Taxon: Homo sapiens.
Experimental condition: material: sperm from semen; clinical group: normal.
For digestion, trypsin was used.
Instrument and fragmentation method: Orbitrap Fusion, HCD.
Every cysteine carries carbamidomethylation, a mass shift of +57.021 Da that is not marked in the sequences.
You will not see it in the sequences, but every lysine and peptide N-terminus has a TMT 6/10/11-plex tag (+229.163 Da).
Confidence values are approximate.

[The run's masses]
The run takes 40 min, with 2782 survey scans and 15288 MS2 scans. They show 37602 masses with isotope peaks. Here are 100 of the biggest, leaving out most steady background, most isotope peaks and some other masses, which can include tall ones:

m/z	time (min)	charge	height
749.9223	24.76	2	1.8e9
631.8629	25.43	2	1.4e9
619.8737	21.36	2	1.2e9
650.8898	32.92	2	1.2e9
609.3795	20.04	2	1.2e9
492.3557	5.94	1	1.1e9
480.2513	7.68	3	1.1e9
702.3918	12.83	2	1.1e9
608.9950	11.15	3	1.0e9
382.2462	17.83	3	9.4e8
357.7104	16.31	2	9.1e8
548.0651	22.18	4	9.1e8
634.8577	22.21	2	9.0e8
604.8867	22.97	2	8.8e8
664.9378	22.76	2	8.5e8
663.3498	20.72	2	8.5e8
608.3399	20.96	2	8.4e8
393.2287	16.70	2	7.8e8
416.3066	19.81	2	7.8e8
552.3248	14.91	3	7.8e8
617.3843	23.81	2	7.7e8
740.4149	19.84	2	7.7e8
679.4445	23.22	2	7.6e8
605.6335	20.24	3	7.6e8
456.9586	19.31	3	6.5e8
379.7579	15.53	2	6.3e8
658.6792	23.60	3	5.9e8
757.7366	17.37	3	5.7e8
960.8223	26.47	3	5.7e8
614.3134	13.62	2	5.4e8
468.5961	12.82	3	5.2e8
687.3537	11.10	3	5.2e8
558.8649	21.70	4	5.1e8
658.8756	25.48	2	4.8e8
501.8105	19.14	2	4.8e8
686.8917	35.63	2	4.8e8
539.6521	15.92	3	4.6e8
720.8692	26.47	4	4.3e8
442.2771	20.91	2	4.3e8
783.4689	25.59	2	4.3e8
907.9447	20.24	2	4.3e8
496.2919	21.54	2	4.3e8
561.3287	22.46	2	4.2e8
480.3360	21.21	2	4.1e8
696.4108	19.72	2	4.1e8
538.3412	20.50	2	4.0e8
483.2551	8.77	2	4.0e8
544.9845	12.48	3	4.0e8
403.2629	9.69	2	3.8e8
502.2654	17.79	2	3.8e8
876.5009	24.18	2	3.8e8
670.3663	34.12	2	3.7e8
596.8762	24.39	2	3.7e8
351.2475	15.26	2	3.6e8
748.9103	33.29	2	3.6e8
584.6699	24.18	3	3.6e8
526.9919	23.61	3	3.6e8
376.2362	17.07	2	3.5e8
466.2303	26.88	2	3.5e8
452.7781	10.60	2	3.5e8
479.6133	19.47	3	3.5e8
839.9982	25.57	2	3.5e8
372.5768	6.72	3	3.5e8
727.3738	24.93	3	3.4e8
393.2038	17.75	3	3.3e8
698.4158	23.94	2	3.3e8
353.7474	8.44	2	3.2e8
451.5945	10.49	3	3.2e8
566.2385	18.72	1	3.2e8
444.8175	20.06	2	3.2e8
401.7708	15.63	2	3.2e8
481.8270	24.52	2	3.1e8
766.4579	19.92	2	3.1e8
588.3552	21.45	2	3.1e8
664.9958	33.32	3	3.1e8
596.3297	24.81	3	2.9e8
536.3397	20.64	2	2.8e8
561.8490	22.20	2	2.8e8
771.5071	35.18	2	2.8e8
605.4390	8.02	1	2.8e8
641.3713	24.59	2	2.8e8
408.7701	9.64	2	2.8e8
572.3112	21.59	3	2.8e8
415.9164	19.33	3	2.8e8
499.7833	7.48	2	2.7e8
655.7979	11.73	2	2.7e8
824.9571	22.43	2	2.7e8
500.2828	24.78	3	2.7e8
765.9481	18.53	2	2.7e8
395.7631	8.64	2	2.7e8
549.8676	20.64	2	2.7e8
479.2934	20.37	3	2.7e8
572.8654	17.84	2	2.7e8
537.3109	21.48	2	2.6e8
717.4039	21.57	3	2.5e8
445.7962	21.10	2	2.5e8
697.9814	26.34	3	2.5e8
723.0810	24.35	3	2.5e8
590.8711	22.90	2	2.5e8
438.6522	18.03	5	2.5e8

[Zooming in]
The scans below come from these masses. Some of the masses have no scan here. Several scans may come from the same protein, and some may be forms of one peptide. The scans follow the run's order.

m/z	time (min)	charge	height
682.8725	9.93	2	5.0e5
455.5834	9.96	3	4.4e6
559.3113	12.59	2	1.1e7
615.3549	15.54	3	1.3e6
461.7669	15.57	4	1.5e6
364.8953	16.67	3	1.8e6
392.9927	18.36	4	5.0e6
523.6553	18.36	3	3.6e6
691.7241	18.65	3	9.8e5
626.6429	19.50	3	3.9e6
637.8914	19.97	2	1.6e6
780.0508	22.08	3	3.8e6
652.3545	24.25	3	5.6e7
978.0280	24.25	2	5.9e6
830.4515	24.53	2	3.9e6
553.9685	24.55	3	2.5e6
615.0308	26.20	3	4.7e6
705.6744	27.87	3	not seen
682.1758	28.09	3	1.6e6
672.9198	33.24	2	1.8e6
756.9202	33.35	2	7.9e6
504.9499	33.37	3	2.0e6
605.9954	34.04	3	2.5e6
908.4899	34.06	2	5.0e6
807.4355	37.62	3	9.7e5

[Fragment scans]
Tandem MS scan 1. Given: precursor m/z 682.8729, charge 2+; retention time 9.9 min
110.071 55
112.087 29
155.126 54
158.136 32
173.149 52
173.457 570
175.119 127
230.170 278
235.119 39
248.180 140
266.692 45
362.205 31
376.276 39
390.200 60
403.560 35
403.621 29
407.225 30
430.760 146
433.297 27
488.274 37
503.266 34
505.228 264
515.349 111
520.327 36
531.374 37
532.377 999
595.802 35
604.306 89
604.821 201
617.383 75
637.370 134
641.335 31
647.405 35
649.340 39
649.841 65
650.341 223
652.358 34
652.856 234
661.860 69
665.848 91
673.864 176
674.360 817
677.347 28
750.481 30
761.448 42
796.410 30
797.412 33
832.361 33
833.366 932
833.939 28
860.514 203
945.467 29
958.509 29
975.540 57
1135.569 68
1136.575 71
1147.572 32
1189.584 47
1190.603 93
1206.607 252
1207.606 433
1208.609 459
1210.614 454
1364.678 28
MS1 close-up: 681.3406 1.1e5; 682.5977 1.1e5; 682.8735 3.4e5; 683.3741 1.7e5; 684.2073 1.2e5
ID: CDVNDKR
Conf.: confident
Protein: Ras-related protein Rab-8A (RAB8A, P61006)
What each peak is:
- 175.12: y1
- 532.38: y2
- 647.41: y3
- 761.45: y4
- 860.51: y5
- 430.76: y5++
- 975.54: y6
- 488.27: y6++
- 390.20: b1
- 505.23: b2
- 833.37: b5
- 515.35: y2-NH3
- 958.51: y6-NH3
- 362.21: a1
- 673.86: p-H2O++
- 674.36: p-NH3++
- 112.09: immonium R-NH3
- 230.17: whole tag

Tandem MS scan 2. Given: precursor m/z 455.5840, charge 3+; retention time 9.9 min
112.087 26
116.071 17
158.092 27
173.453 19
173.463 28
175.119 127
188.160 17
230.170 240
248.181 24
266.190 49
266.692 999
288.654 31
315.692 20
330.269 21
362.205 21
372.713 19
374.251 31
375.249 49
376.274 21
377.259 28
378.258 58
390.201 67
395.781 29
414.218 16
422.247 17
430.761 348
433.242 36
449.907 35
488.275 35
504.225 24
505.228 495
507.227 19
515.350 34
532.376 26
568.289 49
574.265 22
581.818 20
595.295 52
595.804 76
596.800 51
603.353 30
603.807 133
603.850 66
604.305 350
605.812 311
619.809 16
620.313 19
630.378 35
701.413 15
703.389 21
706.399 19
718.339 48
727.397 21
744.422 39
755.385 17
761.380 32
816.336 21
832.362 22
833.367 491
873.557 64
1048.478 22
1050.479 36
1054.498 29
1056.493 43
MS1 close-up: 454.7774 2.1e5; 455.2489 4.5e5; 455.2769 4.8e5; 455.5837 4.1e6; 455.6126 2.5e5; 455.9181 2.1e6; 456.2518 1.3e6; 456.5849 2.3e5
Same neutral mass as scan 1, in a different charge state and at about the same time. Recurring here: scan 1's b1, b2, b5, y1, y2, y5++ and y6++.
ID: CDVNDKR
Conf.: confident
Protein: Ras-related protein Rab-8A (RAB8A, P61006)
What each peak is:
- 175.12: y1
- 532.38: y2
- 266.69: y2++
- 430.76: y5++
- 488.28: y6++
- 390.20: b1
- 505.23: b2
- 718.34: b4
- 833.37: b5
- 158.09: y1-NH3
- 515.35: y2-NH3
- 630.38: y3-NH3
- 315.69: y3-NH3++
- 744.42: y4-NH3
- 372.71: y4-NH3++
- 422.25: y5-NH3++
- 816.34: b5-NH3
- 362.21: a1
- 449.91: p-NH3+++
- 112.09: immonium R-NH3
- 230.17: whole tag

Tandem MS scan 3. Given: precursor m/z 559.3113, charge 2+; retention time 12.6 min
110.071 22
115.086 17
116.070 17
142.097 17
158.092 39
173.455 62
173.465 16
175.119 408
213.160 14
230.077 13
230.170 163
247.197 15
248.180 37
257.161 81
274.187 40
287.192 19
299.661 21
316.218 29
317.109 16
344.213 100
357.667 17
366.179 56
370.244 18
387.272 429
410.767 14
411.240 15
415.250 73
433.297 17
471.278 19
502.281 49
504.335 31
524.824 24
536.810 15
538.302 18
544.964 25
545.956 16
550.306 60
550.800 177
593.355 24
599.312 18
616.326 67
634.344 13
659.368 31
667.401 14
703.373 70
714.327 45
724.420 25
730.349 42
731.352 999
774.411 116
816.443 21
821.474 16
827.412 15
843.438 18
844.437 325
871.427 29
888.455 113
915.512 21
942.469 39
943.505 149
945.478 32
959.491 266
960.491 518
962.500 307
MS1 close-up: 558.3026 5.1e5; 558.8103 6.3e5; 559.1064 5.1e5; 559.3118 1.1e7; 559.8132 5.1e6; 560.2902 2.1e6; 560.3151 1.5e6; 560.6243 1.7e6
ID: NASNDIVR
Conf.: confident
Protein: 26S proteasome non-ATPase regulatory subunit 1 (PSMD1, Q99460)
What each peak is:
- 175.12: y1
- 274.19: y2
- 387.27: y3
- 703.37: y6
- 774.41: y7
- 344.21: b1
- 415.25: b2
- 502.28: b3
- 616.33: b4
- 731.35: b5
- 844.44: b6
- 943.51: b7
- 158.09: y1-NH3
- 257.16: y2-NH3
- 370.24: y3-NH3
- 599.31: y5-NH3
- 714.33: b5-NH3
- 827.41: b6-NH3
- 316.22: a1
- 816.44: a6
- 915.51: a7
- 550.31: p-H2O++
- 550.80: p-NH3++
- 213.16: internal-IV
- 230.08: internal-ND
- 317.11: internal-SND
- 230.17: whole tag

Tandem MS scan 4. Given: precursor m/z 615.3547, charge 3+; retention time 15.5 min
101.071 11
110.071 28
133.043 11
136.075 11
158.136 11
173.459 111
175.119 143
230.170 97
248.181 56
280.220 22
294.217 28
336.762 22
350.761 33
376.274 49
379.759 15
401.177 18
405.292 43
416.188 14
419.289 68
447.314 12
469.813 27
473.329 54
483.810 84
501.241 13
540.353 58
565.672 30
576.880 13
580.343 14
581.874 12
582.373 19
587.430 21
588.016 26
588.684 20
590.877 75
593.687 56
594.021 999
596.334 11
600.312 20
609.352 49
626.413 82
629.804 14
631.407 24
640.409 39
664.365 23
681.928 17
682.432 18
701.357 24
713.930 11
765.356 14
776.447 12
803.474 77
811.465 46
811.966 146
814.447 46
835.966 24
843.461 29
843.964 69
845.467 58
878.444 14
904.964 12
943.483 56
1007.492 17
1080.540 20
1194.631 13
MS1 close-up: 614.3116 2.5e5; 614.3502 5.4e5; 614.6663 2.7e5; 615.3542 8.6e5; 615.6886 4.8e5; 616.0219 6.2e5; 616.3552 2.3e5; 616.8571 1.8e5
ID: KLHELTVM[+15.9949]QDR
Conf.: confident
Protein: Kinesin-1 heavy chain (KIF5B, P33176)
What each peak is:
- 175.12: y1
- 765.36: y6
- 878.44: y7
- 1007.49: y8
- 587.43: b1
- 294.22: b1++
- 350.76: b2++
- 419.29: b3++
- 483.81: b4++
- 540.35: b5++
- 590.88: b6++
- 640.41: b7++
- 713.93: b8++
- 401.18: y3-NH3
- 501.24: y4-CH4SO
- 600.31: y5-CH4SO
- 701.36: y6-CH4SO
- 814.45: y7-CH4SO
- 943.48: y8-CH4SO
- 1080.54: y9-CH4SO
- 581.87: b6-H2O++
- 631.41: b7-H2O++
- 594.02: p-CH4SO+++
- 609.35: p-H2O+++
- 101.07: immonium Q
- 110.07: immonium H
- 230.17: whole tag

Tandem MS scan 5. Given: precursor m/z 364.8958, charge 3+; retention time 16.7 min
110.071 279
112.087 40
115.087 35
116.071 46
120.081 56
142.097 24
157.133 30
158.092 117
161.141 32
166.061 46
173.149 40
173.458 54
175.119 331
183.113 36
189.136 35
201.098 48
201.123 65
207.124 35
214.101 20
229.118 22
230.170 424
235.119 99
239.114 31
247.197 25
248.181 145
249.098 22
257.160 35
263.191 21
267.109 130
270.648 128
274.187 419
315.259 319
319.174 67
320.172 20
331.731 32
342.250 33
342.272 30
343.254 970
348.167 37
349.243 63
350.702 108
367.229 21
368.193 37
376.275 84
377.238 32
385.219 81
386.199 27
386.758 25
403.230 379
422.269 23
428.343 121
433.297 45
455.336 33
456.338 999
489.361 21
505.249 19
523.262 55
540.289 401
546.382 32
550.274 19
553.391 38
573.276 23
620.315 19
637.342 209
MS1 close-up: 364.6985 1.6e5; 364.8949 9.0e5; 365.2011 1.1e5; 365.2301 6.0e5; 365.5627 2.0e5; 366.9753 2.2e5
ID: LLPHEVR
Conf.: confident
Protein: ATPase GET3 (GET3, O43681)
What each peak is:
- 175.12: y1
- 274.19: y2
- 403.23: y3
- 540.29: y4
- 270.65: y4++
- 637.34: y5
- 319.17: y5++
- 343.25: b1
- 456.34: b2
- 553.39: b3
- 158.09: y1-NH3
- 257.16: y2-NH3
- 385.22: y3-H2O
- 386.20: y3-NH3
- 523.26: y4-NH3
- 620.32: y5-NH3
- 315.26: a1
- 428.34: a2
- 201.12: internal-EV-CO
- 207.12: internal-PH-CO
- 229.12: internal-EV
- 235.12: internal-PH
- 239.11: internal-HE-CO
- 249.10: internal-HE-H2O
- 267.11: internal-HE
- 110.07: immonium H
- 112.09: immonium R-NH3
- 230.17: whole tag

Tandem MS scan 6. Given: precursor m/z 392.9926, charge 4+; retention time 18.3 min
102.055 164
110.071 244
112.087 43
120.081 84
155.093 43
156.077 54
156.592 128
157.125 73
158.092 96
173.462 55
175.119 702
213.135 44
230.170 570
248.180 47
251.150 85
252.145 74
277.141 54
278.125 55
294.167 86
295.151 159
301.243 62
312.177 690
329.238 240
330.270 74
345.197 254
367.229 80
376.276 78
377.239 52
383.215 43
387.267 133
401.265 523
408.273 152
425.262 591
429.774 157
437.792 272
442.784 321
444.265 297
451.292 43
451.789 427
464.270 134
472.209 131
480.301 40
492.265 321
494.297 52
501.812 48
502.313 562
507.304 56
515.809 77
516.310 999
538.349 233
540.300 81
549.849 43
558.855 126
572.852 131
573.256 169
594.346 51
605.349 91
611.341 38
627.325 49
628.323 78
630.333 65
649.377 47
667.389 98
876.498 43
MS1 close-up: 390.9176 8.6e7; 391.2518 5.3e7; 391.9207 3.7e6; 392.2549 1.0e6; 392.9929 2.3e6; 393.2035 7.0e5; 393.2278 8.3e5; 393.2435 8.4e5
ID: VDKTELLHR
Conf.: confident
Protein: Cilia- and flagella-associated protein 184 (CFAP184, Q2M329)
What each peak is:
- 175.12: y1
- 312.18: y2
- 156.59: y2++
- 425.26: y3
- 213.14: y3++
- 538.35: y4
- 667.39: y5
- 329.24: b1
- 444.27: b2
- 401.27: b3++
- 451.79: b4++
- 516.31: b5++
- 572.85: b6++
- 158.09: y1-NH3
- 294.17: y2-H2O
- 295.15: y2-NH3
- 649.38: y5-H2O
- 442.78: b4-H2O++
- 507.30: b5-H2O++
- 301.24: a1
- 251.15: internal-LH
- 102.06: immonium E
- 110.07: immonium H
- 112.09: immonium R-NH3
- 230.17: whole tag

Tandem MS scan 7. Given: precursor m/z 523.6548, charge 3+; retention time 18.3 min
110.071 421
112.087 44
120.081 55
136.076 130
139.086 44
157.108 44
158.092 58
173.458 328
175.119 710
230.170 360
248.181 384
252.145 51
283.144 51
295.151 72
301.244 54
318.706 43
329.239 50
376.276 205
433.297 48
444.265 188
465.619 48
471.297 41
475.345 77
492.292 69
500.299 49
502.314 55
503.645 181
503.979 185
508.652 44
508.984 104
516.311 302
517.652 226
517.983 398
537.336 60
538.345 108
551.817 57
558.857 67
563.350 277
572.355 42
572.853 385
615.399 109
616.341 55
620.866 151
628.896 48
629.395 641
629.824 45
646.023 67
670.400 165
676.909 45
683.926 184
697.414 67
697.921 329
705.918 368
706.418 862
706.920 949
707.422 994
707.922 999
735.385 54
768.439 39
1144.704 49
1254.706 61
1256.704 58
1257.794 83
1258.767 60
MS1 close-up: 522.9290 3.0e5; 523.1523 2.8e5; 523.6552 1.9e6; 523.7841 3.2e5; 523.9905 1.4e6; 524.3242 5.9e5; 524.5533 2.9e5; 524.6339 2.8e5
Same neutral mass as scan 6, in a different charge state and at about the same time. Shared peaks include scan 6's b1, b2, b5++, b6++, y1 and y4.
ID: VDKTELLHR
Conf.: confident
Protein: Cilia- and flagella-associated protein 184 (CFAP184, Q2M329)
What each peak is:
- 175.12: y1
- 538.35: y4
- 768.44: y6
- 563.35: y7++
- 620.87: y8++
- 329.24: b1
- 444.27: b2
- 516.31: b5++
- 1144.70: b6
- 572.85: b6++
- 1257.79: b7
- 629.40: b7++
- 697.92: b8++
- 157.11: y1-H2O
- 158.09: y1-NH3
- 295.15: y2-NH3
- 301.24: a1
- 517.65: p-H2O+++
- 517.98: p-NH3+++
- 110.07: immonium H
- 112.09: immonium R-NH3
- 230.17: whole tag

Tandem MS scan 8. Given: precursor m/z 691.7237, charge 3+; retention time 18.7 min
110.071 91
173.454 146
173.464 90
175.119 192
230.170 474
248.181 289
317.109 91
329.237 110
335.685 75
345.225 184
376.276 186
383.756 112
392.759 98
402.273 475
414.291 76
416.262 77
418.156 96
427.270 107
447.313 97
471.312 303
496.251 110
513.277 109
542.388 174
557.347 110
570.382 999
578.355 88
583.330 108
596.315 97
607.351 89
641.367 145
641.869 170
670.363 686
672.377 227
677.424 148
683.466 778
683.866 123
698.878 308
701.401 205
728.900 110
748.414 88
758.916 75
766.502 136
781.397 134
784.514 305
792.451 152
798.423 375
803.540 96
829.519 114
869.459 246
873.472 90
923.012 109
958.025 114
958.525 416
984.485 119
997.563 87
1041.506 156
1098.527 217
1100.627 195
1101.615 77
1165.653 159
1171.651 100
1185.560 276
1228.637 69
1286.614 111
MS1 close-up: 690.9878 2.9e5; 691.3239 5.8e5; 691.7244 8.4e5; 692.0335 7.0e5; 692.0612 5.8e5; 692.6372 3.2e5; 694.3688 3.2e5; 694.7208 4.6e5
ID: VIN[+0.9840]DKHDDVMAK
Conf.: confident
Protein: 26S proteasome non-ATPase regulatory subunit 1 (PSMD1, Q99460)
What each peak is:
- 376.28: y1
- 447.31: y2
- 578.36: y3
- 677.42: y4
- 792.45: y5
- 701.40: y8++
- 758.92: y9++
- 329.24: b1
- 557.35: b3
- 672.38: b4
- 641.37: b7++
- 698.88: b8++
- 748.41: b9++
- 110.07: immonium H
- 230.17: whole tag
- 641.87: b7++ iso1

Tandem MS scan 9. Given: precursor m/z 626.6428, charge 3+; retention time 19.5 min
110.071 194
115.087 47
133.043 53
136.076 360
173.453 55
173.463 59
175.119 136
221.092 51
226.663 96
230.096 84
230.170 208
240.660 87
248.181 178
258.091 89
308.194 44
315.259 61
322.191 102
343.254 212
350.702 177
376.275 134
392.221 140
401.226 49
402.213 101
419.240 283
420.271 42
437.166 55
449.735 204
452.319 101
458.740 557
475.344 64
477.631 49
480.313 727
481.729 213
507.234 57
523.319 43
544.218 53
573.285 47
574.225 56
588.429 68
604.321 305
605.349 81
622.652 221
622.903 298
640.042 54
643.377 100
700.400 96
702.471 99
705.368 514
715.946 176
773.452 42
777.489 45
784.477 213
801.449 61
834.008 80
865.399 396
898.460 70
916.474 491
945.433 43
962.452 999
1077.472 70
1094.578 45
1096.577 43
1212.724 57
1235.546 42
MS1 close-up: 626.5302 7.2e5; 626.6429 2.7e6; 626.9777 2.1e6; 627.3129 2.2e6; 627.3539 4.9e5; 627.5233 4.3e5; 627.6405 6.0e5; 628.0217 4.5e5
ID: LHYGTDPCTGQPFR
Conf.: confident
Protein: FAD synthase (FLAD1, Q8NFF5)
What each peak is:
- 175.12: y1
- 322.19: y2
- 419.24: y3
- 604.32: y5
- 705.37: y6
- 865.40: y7
- 962.45: y8
- 481.73: y8++
- 1077.47: y9
- 1235.55: y11
- 343.25: b1
- 480.31: b2
- 240.66: b2++
- 643.38: b3
- 700.40: b4
- 350.70: b4++
- 801.45: b5
- 401.23: b5++
- 916.47: b6
- 458.74: b6++
- 402.21: y3-NH3
- 945.43: y8-NH3
- 392.22: b5-H2O++
- 898.46: b6-H2O
- 449.74: b6-H2O++
- 315.26: a1
- 452.32: a2
- 773.45: a5
- 221.09: internal-YG
- 230.10: internal-PC-CO
- 258.09: internal-PC
- 437.17: internal-YGTD
- 544.22: internal-PCTGQ
- 110.07: immonium H
- 133.04: immonium C(cam)
- 136.08: immonium Y
- 230.17: whole tag

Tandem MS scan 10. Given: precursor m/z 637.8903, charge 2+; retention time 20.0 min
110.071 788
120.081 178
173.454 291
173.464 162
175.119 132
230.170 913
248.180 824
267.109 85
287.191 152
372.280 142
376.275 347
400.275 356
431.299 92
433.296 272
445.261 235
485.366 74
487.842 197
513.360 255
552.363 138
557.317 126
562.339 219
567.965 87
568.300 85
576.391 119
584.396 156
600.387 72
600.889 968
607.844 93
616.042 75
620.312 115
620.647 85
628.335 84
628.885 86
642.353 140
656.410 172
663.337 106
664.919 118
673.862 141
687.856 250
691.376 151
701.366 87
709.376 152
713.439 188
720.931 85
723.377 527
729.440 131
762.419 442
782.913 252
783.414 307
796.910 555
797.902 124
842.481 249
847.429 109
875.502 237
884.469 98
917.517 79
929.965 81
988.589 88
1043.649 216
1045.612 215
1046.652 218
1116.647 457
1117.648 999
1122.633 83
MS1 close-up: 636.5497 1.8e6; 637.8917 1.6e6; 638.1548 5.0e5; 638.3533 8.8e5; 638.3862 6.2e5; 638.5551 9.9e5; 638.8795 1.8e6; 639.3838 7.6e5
ID: GLIAEEGK
Conf.: confident
Protein: TBC1 domain family member 8B (TBC1D8B, Q0IIM8)
What each peak is:
- 376.28: y1
- 433.30: y2
- 562.34: y3
- 691.38: y4
- 762.42: y5
- 875.50: y6
- 988.59: y7
- 287.19: b1
- 400.28: b2
- 513.36: b3
- 584.40: b4
- 713.44: b5
- 842.48: b6
- 372.28: a2
- 485.37: a3
- 628.89: p-H2O++
- 230.17: whole tag

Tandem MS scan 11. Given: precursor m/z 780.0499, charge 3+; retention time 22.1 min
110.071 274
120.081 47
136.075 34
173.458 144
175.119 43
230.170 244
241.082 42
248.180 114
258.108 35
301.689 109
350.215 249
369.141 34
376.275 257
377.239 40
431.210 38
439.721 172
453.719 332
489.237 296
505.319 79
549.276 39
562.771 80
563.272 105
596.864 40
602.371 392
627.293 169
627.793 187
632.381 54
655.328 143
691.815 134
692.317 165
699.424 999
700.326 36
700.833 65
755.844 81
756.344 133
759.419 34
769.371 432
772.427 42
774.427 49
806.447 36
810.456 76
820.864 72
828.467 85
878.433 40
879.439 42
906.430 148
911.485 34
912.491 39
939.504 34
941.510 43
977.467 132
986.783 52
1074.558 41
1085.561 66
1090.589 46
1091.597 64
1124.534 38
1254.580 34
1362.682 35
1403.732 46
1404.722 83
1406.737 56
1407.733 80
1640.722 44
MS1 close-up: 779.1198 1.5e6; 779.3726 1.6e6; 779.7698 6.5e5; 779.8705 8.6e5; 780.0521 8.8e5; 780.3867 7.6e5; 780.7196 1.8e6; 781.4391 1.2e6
ID: M[+15.9949]GEQQSAREM[+15.9949]TEVLPSQR
Conf.: fairly confident
Protein: SEC14-like protein 4 (SEC14L4, Q9UDX3)
What each peak is:
- 175.12: y1
- 699.42: y6
- 350.22: y6++
- 828.47: y7
- 563.27: b3
- 906.43: b6
- 977.47: b7
- 810.46: y7-H2O
- 912.49: y8-NH3
- 879.44: y15-H2O++
- 878.43: a6

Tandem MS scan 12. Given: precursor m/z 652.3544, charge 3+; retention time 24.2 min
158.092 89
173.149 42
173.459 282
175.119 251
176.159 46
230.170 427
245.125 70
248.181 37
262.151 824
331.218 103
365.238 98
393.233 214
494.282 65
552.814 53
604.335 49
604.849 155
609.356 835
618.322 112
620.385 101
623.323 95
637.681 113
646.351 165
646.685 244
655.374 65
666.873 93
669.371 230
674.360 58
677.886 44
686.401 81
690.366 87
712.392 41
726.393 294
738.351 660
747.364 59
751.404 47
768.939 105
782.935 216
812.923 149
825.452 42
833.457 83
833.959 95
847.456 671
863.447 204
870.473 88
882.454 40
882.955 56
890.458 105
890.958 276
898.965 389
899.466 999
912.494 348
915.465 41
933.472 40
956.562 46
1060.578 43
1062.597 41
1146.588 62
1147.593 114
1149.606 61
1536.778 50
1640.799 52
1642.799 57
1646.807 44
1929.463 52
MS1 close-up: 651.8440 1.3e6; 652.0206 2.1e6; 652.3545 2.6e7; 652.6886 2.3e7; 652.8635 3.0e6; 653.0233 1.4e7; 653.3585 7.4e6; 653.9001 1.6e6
ID: TYEDIKENLESR
Conf.: confident
Protein: 3-mercaptopyruvate sulfurtransferase (MPST, P25325)
What each peak is:
- 175.12: y1
- 262.15: y2
- 618.32: y5
- 747.36: y6
- 552.81: y7++
- 609.36: y8++
- 666.87: y9++
- 812.92: y11++
- 331.22: b1
- 494.28: b2
- 623.32: b3
- 738.35: b4
- 604.85: b6++
- 669.37: b7++
- 726.39: b8++
- 782.94: b9++
- 847.46: b10++
- 158.09: y1-NH3
- 245.13: y2-NH3
- 882.45: b11-NH3++
- 646.35: p-H2O+++
- 646.69: p-NH3+++
- 230.17: whole tag
- 882.96: b11-NH3++ iso1

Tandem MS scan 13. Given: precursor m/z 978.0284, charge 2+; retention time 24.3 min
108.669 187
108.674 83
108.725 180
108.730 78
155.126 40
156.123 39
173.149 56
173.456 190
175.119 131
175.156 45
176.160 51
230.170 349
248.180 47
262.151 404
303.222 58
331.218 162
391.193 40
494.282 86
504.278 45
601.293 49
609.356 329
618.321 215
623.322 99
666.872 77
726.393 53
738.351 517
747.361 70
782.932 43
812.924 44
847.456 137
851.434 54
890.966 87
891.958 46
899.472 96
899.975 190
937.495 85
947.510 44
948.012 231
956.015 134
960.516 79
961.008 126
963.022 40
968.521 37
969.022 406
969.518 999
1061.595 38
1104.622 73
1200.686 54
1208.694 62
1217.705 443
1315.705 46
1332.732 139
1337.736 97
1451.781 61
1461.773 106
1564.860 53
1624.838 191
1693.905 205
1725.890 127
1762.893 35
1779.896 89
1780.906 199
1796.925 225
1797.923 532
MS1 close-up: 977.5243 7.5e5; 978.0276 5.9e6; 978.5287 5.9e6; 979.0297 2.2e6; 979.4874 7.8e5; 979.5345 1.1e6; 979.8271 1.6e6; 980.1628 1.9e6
The same neutral mass as scan 12, at another charge and at about the same time. Shared peaks include scan 12's b10++, y1, y2, y5, y6, y8++, y9++ and y11++.
ID: TYEDIKENLESR
Conf.: confident
Protein: 3-mercaptopyruvate sulfurtransferase (MPST, P25325)
What each peak is:
- 175.12: y1
- 262.15: y2
- 391.19: y3
- 504.28: y4
- 618.32: y5
- 747.36: y6
- 1104.62: y7
- 1217.71: y8
- 609.36: y8++
- 1332.73: y9
- 666.87: y9++
- 1461.77: y10
- 1624.84: y11
- 812.92: y11++
- 331.22: b1
- 494.28: b2
- 623.32: b3
- 738.35: b4
- 851.43: b5
- 1208.69: b6
- 1337.74: b7
- 1451.78: b8
- 726.39: b8++
- 1564.86: b9
- 782.93: b9++
- 1693.91: b10
- 847.46: b10++
- 890.97: b11++
- 601.29: y5-NH3
- 1200.69: y8-NH3
- 1315.71: y9-NH3
- 303.22: a1
- 969.02: p-H2O++
- 969.52: p-NH3++
- 230.17: whole tag

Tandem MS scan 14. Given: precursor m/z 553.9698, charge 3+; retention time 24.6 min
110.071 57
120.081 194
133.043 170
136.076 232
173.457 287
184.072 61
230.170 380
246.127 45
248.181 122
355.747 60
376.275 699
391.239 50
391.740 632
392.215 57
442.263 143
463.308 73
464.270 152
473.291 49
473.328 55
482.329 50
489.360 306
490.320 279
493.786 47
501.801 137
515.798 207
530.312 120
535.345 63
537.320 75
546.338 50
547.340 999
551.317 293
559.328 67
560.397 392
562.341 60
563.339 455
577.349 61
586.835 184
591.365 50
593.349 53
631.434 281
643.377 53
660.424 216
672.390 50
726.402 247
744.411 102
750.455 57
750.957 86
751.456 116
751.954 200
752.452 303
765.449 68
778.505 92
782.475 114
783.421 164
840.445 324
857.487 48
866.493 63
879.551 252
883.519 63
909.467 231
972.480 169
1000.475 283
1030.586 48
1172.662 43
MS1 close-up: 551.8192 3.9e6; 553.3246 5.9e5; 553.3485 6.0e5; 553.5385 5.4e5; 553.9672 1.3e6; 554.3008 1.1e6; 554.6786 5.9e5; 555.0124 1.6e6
ID: SFVYGGCLGNK
Conf.: confident
Protein: Kunitz-type protease inhibitor 1 (SPINT1, O43278)
What each peak is:
- 376.28: y1
- 490.32: y2
- 547.34: y3
- 660.42: y4
- 464.27: b2
- 563.34: b3
- 726.40: b4
- 783.42: b5
- 840.45: b6
- 1000.48: b7
- 473.29: y2-NH3
- 530.31: y3-NH3
- 535.35: a3
- 972.48: a7
- 120.08: immonium F
- 133.04: immonium C(cam)
- 136.08: immonium Y
- 230.17: whole tag
Probably co-isolated: RIPADTFAALK [z=3] - y2 489.36, y3 560.40, y4 631.43, y5 778.51, b5 782.48, y6 879.55, b6 883.52, b7 1030.59, b9 1172.66

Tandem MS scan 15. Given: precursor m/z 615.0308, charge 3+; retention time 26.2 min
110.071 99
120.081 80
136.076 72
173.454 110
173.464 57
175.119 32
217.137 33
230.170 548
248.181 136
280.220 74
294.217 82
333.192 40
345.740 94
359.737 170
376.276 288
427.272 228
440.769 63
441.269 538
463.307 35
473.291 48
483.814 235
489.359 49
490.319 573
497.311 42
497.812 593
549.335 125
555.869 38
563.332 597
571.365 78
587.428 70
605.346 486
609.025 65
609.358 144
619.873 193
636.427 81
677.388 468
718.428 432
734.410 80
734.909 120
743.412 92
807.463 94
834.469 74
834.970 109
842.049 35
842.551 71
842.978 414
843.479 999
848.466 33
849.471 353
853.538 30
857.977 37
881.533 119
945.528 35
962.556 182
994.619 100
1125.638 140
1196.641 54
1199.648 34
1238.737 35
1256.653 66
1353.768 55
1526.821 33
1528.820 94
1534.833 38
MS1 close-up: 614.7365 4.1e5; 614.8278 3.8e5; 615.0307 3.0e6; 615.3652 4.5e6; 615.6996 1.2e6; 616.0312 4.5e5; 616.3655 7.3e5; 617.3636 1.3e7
ID: KMYLMLDNK
Conf.: confident
Protein: Signal transducer and activator of transcription 1-alpha/beta (STAT1, P42224)
What each peak is:
- 376.28: y1
- 490.32: y2
- 605.35: y3
- 718.43: y4
- 849.47: y5
- 962.56: y6
- 1256.65: y8
- 587.43: b1
- 294.22: b1++
- 359.74: b2++
- 881.53: b3
- 441.27: b3++
- 994.62: b4
- 497.81: b4++
- 563.33: b5++
- 1238.74: b6
- 619.87: b6++
- 1353.77: b7
- 677.39: b7++
- 734.41: b8++
- 473.29: y2-NH3
- 945.53: y6-NH3
- 853.54: a3
- 609.03: p-H2O+++
- 609.36: p-NH3+++
- 136.08: immonium Y
- 230.17: whole tag
- 734.91: b8++ iso1

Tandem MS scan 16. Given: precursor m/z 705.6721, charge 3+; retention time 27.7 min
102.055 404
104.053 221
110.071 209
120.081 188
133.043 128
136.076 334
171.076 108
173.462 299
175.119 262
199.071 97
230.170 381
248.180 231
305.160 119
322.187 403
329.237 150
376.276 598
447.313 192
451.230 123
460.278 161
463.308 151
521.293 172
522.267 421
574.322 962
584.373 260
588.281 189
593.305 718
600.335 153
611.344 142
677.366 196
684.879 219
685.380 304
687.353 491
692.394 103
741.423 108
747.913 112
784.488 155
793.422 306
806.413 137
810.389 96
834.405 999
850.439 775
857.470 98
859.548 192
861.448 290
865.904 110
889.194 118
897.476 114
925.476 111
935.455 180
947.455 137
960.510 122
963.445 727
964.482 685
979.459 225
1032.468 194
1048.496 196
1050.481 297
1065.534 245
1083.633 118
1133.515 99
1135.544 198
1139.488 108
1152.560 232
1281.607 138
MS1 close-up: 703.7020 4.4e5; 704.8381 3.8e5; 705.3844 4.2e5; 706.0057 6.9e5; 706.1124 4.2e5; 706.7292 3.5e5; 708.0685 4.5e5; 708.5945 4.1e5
ID: VMNMEESTNGSLAAEFR
Conf.: confident
Protein: Signal transducer and activator of transcription 1-alpha/beta (STAT1, P42224)
What each peak is:
- 175.12: y1
- 322.19: y2
- 451.23: y3
- 522.27: y4
- 593.31: y5
- 793.42: y7
- 850.44: y8
- 964.48: y9
- 1065.53: y10
- 1152.56: y11
- 1281.61: y12
- 329.24: b1
- 460.28: b2
- 574.32: b3
- 834.41: b5
- 963.45: b6
- 1050.48: b7
- 305.16: y2-NH3
- 947.46: y9-NH3
- 1048.50: y10-NH3
- 1135.54: y11-NH3
- 687.35: b4-H2O
- 1032.47: b7-H2O
- 1133.52: b8-H2O
- 806.41: a5
- 935.46: a6
- 102.06: immonium E
- 104.05: immonium M
- 120.08: immonium F
- 230.17: whole tag

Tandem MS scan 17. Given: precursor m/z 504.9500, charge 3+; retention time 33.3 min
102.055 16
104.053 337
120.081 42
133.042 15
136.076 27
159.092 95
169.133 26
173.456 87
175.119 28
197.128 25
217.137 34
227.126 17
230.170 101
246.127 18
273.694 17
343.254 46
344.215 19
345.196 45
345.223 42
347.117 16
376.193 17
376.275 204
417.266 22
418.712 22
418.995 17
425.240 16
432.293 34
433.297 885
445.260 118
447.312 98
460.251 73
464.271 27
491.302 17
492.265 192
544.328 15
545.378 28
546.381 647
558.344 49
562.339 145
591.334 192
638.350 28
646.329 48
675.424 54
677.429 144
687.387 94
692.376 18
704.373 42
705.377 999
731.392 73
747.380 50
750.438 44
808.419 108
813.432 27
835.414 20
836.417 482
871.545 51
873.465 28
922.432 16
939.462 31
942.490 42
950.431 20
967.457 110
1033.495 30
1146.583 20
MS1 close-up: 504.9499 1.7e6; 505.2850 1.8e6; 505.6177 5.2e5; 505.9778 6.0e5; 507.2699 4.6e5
ID: DFVNMMLGK
Conf.: confident
Protein: Allograft inflammatory factor 1-like (AIF1L, Q9BQI0)
What each peak is:
- 376.28: y1
- 433.30: y2
- 546.38: y3
- 273.69: y3++
- 345.20: b1
- 492.27: b2
- 591.33: b3
- 705.38: b4
- 836.42: b5
- 967.46: b6
- 950.43: b6-NH3
- 464.27: a2
- 808.42: a5
- 939.46: a6
- 104.05: immonium M
- 120.08: immonium F
- 230.17: whole tag

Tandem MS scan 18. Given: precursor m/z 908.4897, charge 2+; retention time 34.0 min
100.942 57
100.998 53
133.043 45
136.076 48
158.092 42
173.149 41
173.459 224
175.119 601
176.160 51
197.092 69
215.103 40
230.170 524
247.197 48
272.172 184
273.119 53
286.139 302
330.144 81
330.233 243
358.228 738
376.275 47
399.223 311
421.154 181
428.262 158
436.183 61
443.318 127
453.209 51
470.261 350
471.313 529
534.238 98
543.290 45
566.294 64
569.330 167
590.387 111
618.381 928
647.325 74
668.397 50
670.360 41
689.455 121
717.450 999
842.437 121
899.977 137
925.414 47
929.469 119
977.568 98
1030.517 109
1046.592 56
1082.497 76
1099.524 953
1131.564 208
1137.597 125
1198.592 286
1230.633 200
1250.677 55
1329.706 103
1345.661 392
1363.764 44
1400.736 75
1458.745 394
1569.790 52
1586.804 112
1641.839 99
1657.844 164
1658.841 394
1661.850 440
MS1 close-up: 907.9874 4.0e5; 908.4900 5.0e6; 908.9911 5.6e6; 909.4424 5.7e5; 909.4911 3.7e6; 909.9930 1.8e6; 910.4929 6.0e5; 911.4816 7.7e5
ID: QLFVPYCILYDR
Conf.: confident
Protein: FAD synthase (FLAD1, Q8NFF5)
What each peak is:
- 175.12: y1
- 453.21: y3
- 566.29: y4
- 1099.52: y8
- 1198.59: y9
- 1345.66: y10
- 1458.75: y11
- 358.23: b1
- 471.31: b2
- 618.38: b3
- 717.45: b4
- 977.57: b6
- 1137.60: b7
- 1250.68: b8
- 1363.76: b9
- 158.09: y1-NH3
- 273.12: y2-NH3
- 436.18: y3-NH3
- 1082.50: y8-NH3
- 330.23: a1
- 443.32: a2
- 590.39: a3
- 689.46: a4
- 899.98: p-NH3++
- 421.15: internal-PYC
- 534.24: internal-PYCI
- 647.33: internal-PYCIL
- 133.04: immonium C(cam)
- 136.08: immonium Y
- 230.17: whole tag

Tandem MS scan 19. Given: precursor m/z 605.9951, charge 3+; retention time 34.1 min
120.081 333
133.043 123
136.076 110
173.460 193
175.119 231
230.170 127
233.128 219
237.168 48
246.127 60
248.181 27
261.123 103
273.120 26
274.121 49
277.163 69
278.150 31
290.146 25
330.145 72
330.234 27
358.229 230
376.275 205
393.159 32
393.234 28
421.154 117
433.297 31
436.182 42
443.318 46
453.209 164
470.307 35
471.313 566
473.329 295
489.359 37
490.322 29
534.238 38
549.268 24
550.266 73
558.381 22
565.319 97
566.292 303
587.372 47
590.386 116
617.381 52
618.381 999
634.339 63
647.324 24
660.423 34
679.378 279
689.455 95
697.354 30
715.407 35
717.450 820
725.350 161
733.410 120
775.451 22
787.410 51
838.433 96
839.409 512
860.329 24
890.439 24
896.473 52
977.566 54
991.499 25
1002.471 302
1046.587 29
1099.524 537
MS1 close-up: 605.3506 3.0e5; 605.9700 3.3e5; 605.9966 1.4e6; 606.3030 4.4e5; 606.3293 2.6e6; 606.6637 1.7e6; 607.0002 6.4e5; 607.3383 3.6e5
The same neutral mass as scan 18, at another charge and at about the same time. The peaks in common include that scan's b2, b3, b4, b6, y1, y3, y4 and y8.
ID: QLFVPYCILYDR
Conf.: confident
Protein: FAD synthase (FLAD1, Q8NFF5)
What each peak is:
- 175.12: y1
- 290.15: y2
- 453.21: y3
- 566.29: y4
- 679.38: y5
- 839.41: y6
- 1002.47: y7
- 1099.52: y8
- 550.27: y8++
- 358.23: b1
- 471.31: b2
- 618.38: b3
- 717.45: b4
- 977.57: b6
- 273.12: y2-NH3
- 436.18: y3-NH3
- 549.27: y4-NH3
- 330.23: a1
- 443.32: a2
- 590.39: a3
- 689.46: a4
- 233.13: internal-PY-CO
- 246.13: internal-CI-CO
- 261.12: internal-PY
- 274.12: internal-CI
- 421.15: internal-PYC
- 534.24: internal-PYCI
- 647.32: internal-PYCIL
- 120.08: immonium F
- 133.04: immonium C(cam)
- 136.08: immonium Y
- 230.17: whole tag
Probably co-isolated: FLQDYFDGNLK [z=3] - y1 376.28, y2 489.36, b2 490.32, y4 660.42, b4 733.41, y5 775.45, b5 896.47

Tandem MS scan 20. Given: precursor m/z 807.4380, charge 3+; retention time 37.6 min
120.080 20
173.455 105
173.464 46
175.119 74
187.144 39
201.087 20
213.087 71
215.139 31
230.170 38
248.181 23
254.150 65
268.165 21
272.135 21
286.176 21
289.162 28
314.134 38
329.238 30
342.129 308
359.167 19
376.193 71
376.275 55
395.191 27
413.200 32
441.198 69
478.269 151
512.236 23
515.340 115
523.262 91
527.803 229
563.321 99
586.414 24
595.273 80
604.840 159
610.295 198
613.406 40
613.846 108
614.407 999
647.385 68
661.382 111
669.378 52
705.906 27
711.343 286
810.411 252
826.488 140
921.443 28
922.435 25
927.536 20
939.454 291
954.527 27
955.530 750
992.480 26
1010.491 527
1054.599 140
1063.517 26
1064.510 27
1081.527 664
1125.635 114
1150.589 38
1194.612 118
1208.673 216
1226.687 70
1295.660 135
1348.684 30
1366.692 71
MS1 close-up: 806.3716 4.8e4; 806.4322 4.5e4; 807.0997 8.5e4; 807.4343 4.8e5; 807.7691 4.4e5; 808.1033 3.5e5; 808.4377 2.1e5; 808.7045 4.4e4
ID: VSVVPDEVATIAAEVTSFSNR
Conf.: confident
Protein: FAD synthase (FLAD1, Q8NFF5)
What each peak is:
- 175.12: y1
- 289.16: y2
- 376.19: y3
- 523.26: y4
- 610.30: y5
- 711.34: y6
- 810.41: y7
- 939.45: y8
- 1010.49: y9
- 1081.53: y10
- 1194.61: y11
- 1295.66: y12
- 1366.69: y13
- 329.24: b1
- 515.34: b3
- 614.41: b4
- 826.49: b6
- 955.53: b7
- 1054.60: b8
- 1125.64: b9
- 1226.69: b10
- 272.14: y2-NH3
- 359.17: y3-NH3
- 921.44: y8-H2O
- 922.44: y8-NH3
- 992.48: y9-H2O
- 1063.52: y10-H2O
- 1064.51: y10-NH3
- 1348.68: y13-H2O
- 1208.67: b10-H2O
- 586.41: a4
- 927.54: a7
- 187.14: internal-TI-CO
- 201.09: internal-AE
- 213.09: internal-PD
- 215.14: internal-TI
- 268.17: internal-SVV-H2O
- 286.18: internal-SVV
- 342.13: internal-PDE
- 441.20: internal-VPDE
- 512.24: internal-PDEVA
- 120.08: immonium F
- 230.17: whole tag

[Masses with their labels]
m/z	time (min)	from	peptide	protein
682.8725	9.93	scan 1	CDVNDKR	RAB8A
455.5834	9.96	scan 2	CDVNDKR	RAB8A
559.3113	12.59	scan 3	NASNDIVR	PSMD1
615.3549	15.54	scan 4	KLHELTVM[+15.9949]QDR	KIF5B
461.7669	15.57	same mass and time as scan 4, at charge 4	KLHELTVM[+15.9949]QDR	KIF5B
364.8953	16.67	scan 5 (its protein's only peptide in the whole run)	LLPHEVR	GET3 (rests on one peptide)
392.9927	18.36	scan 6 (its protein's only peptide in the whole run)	VDKTELLHR	CFAP184 (rests on one peptide)
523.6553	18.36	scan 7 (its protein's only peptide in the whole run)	VDKTELLHR	CFAP184 (rests on one peptide)
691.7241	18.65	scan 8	VIN[+0.9840]DKHDDVMAK	PSMD1
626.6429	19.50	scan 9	LHYGTDPCTGQPFR	FLAD1
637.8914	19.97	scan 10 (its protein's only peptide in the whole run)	GLIAEEGK	TBC1D8B (rests on one peptide)
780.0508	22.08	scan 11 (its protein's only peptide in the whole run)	M[+15.9949]GEQQSAREM[+15.9949]TEVLPSQR	SEC14L4 (rests on one peptide)
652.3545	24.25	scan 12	TYEDIKENLESR	MPST
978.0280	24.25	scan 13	TYEDIKENLESR	MPST
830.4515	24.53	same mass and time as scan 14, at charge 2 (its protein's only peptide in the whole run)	SFVYGGCLGNK	SPINT1 (rests on one peptide)
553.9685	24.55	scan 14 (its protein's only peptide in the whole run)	SFVYGGCLGNK	SPINT1 (rests on one peptide)
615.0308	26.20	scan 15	KMYLMLDNK	STAT1
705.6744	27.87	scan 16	VMNMEESTNGSLAAEFR	STAT1
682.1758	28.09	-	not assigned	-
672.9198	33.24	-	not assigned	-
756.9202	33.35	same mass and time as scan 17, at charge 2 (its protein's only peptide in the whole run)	DFVNMMLGK	AIF1L (rests on one peptide)
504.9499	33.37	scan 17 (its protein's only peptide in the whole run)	DFVNMMLGK	AIF1L (rests on one peptide)
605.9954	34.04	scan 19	QLFVPYCILYDR	FLAD1
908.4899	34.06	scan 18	QLFVPYCILYDR	FLAD1
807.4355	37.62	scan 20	VSVVPDEVATIAAEVTSFSNR	FLAD1

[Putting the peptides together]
- Scans 3 and 8: 2 peptides of 26S proteasome non-ATPase regulatory subunit 1 (PSMD1, Q99460). These scans cover residues 467-474 and 716-727 of its 953 residues.
- Scans 9, 18, 19 and 20: 3 peptides of FAD synthase (FLAD1, Q8NFF5). These scans cover residues 149-169, 229-242 and 531-542 of its 587 residues.
- Scans 15 and 16: 2 peptides of Signal transducer and activator of transcription 1-alpha/beta (STAT1, P42224). These scans cover residues 201-209 and 389-405 of its 750 residues.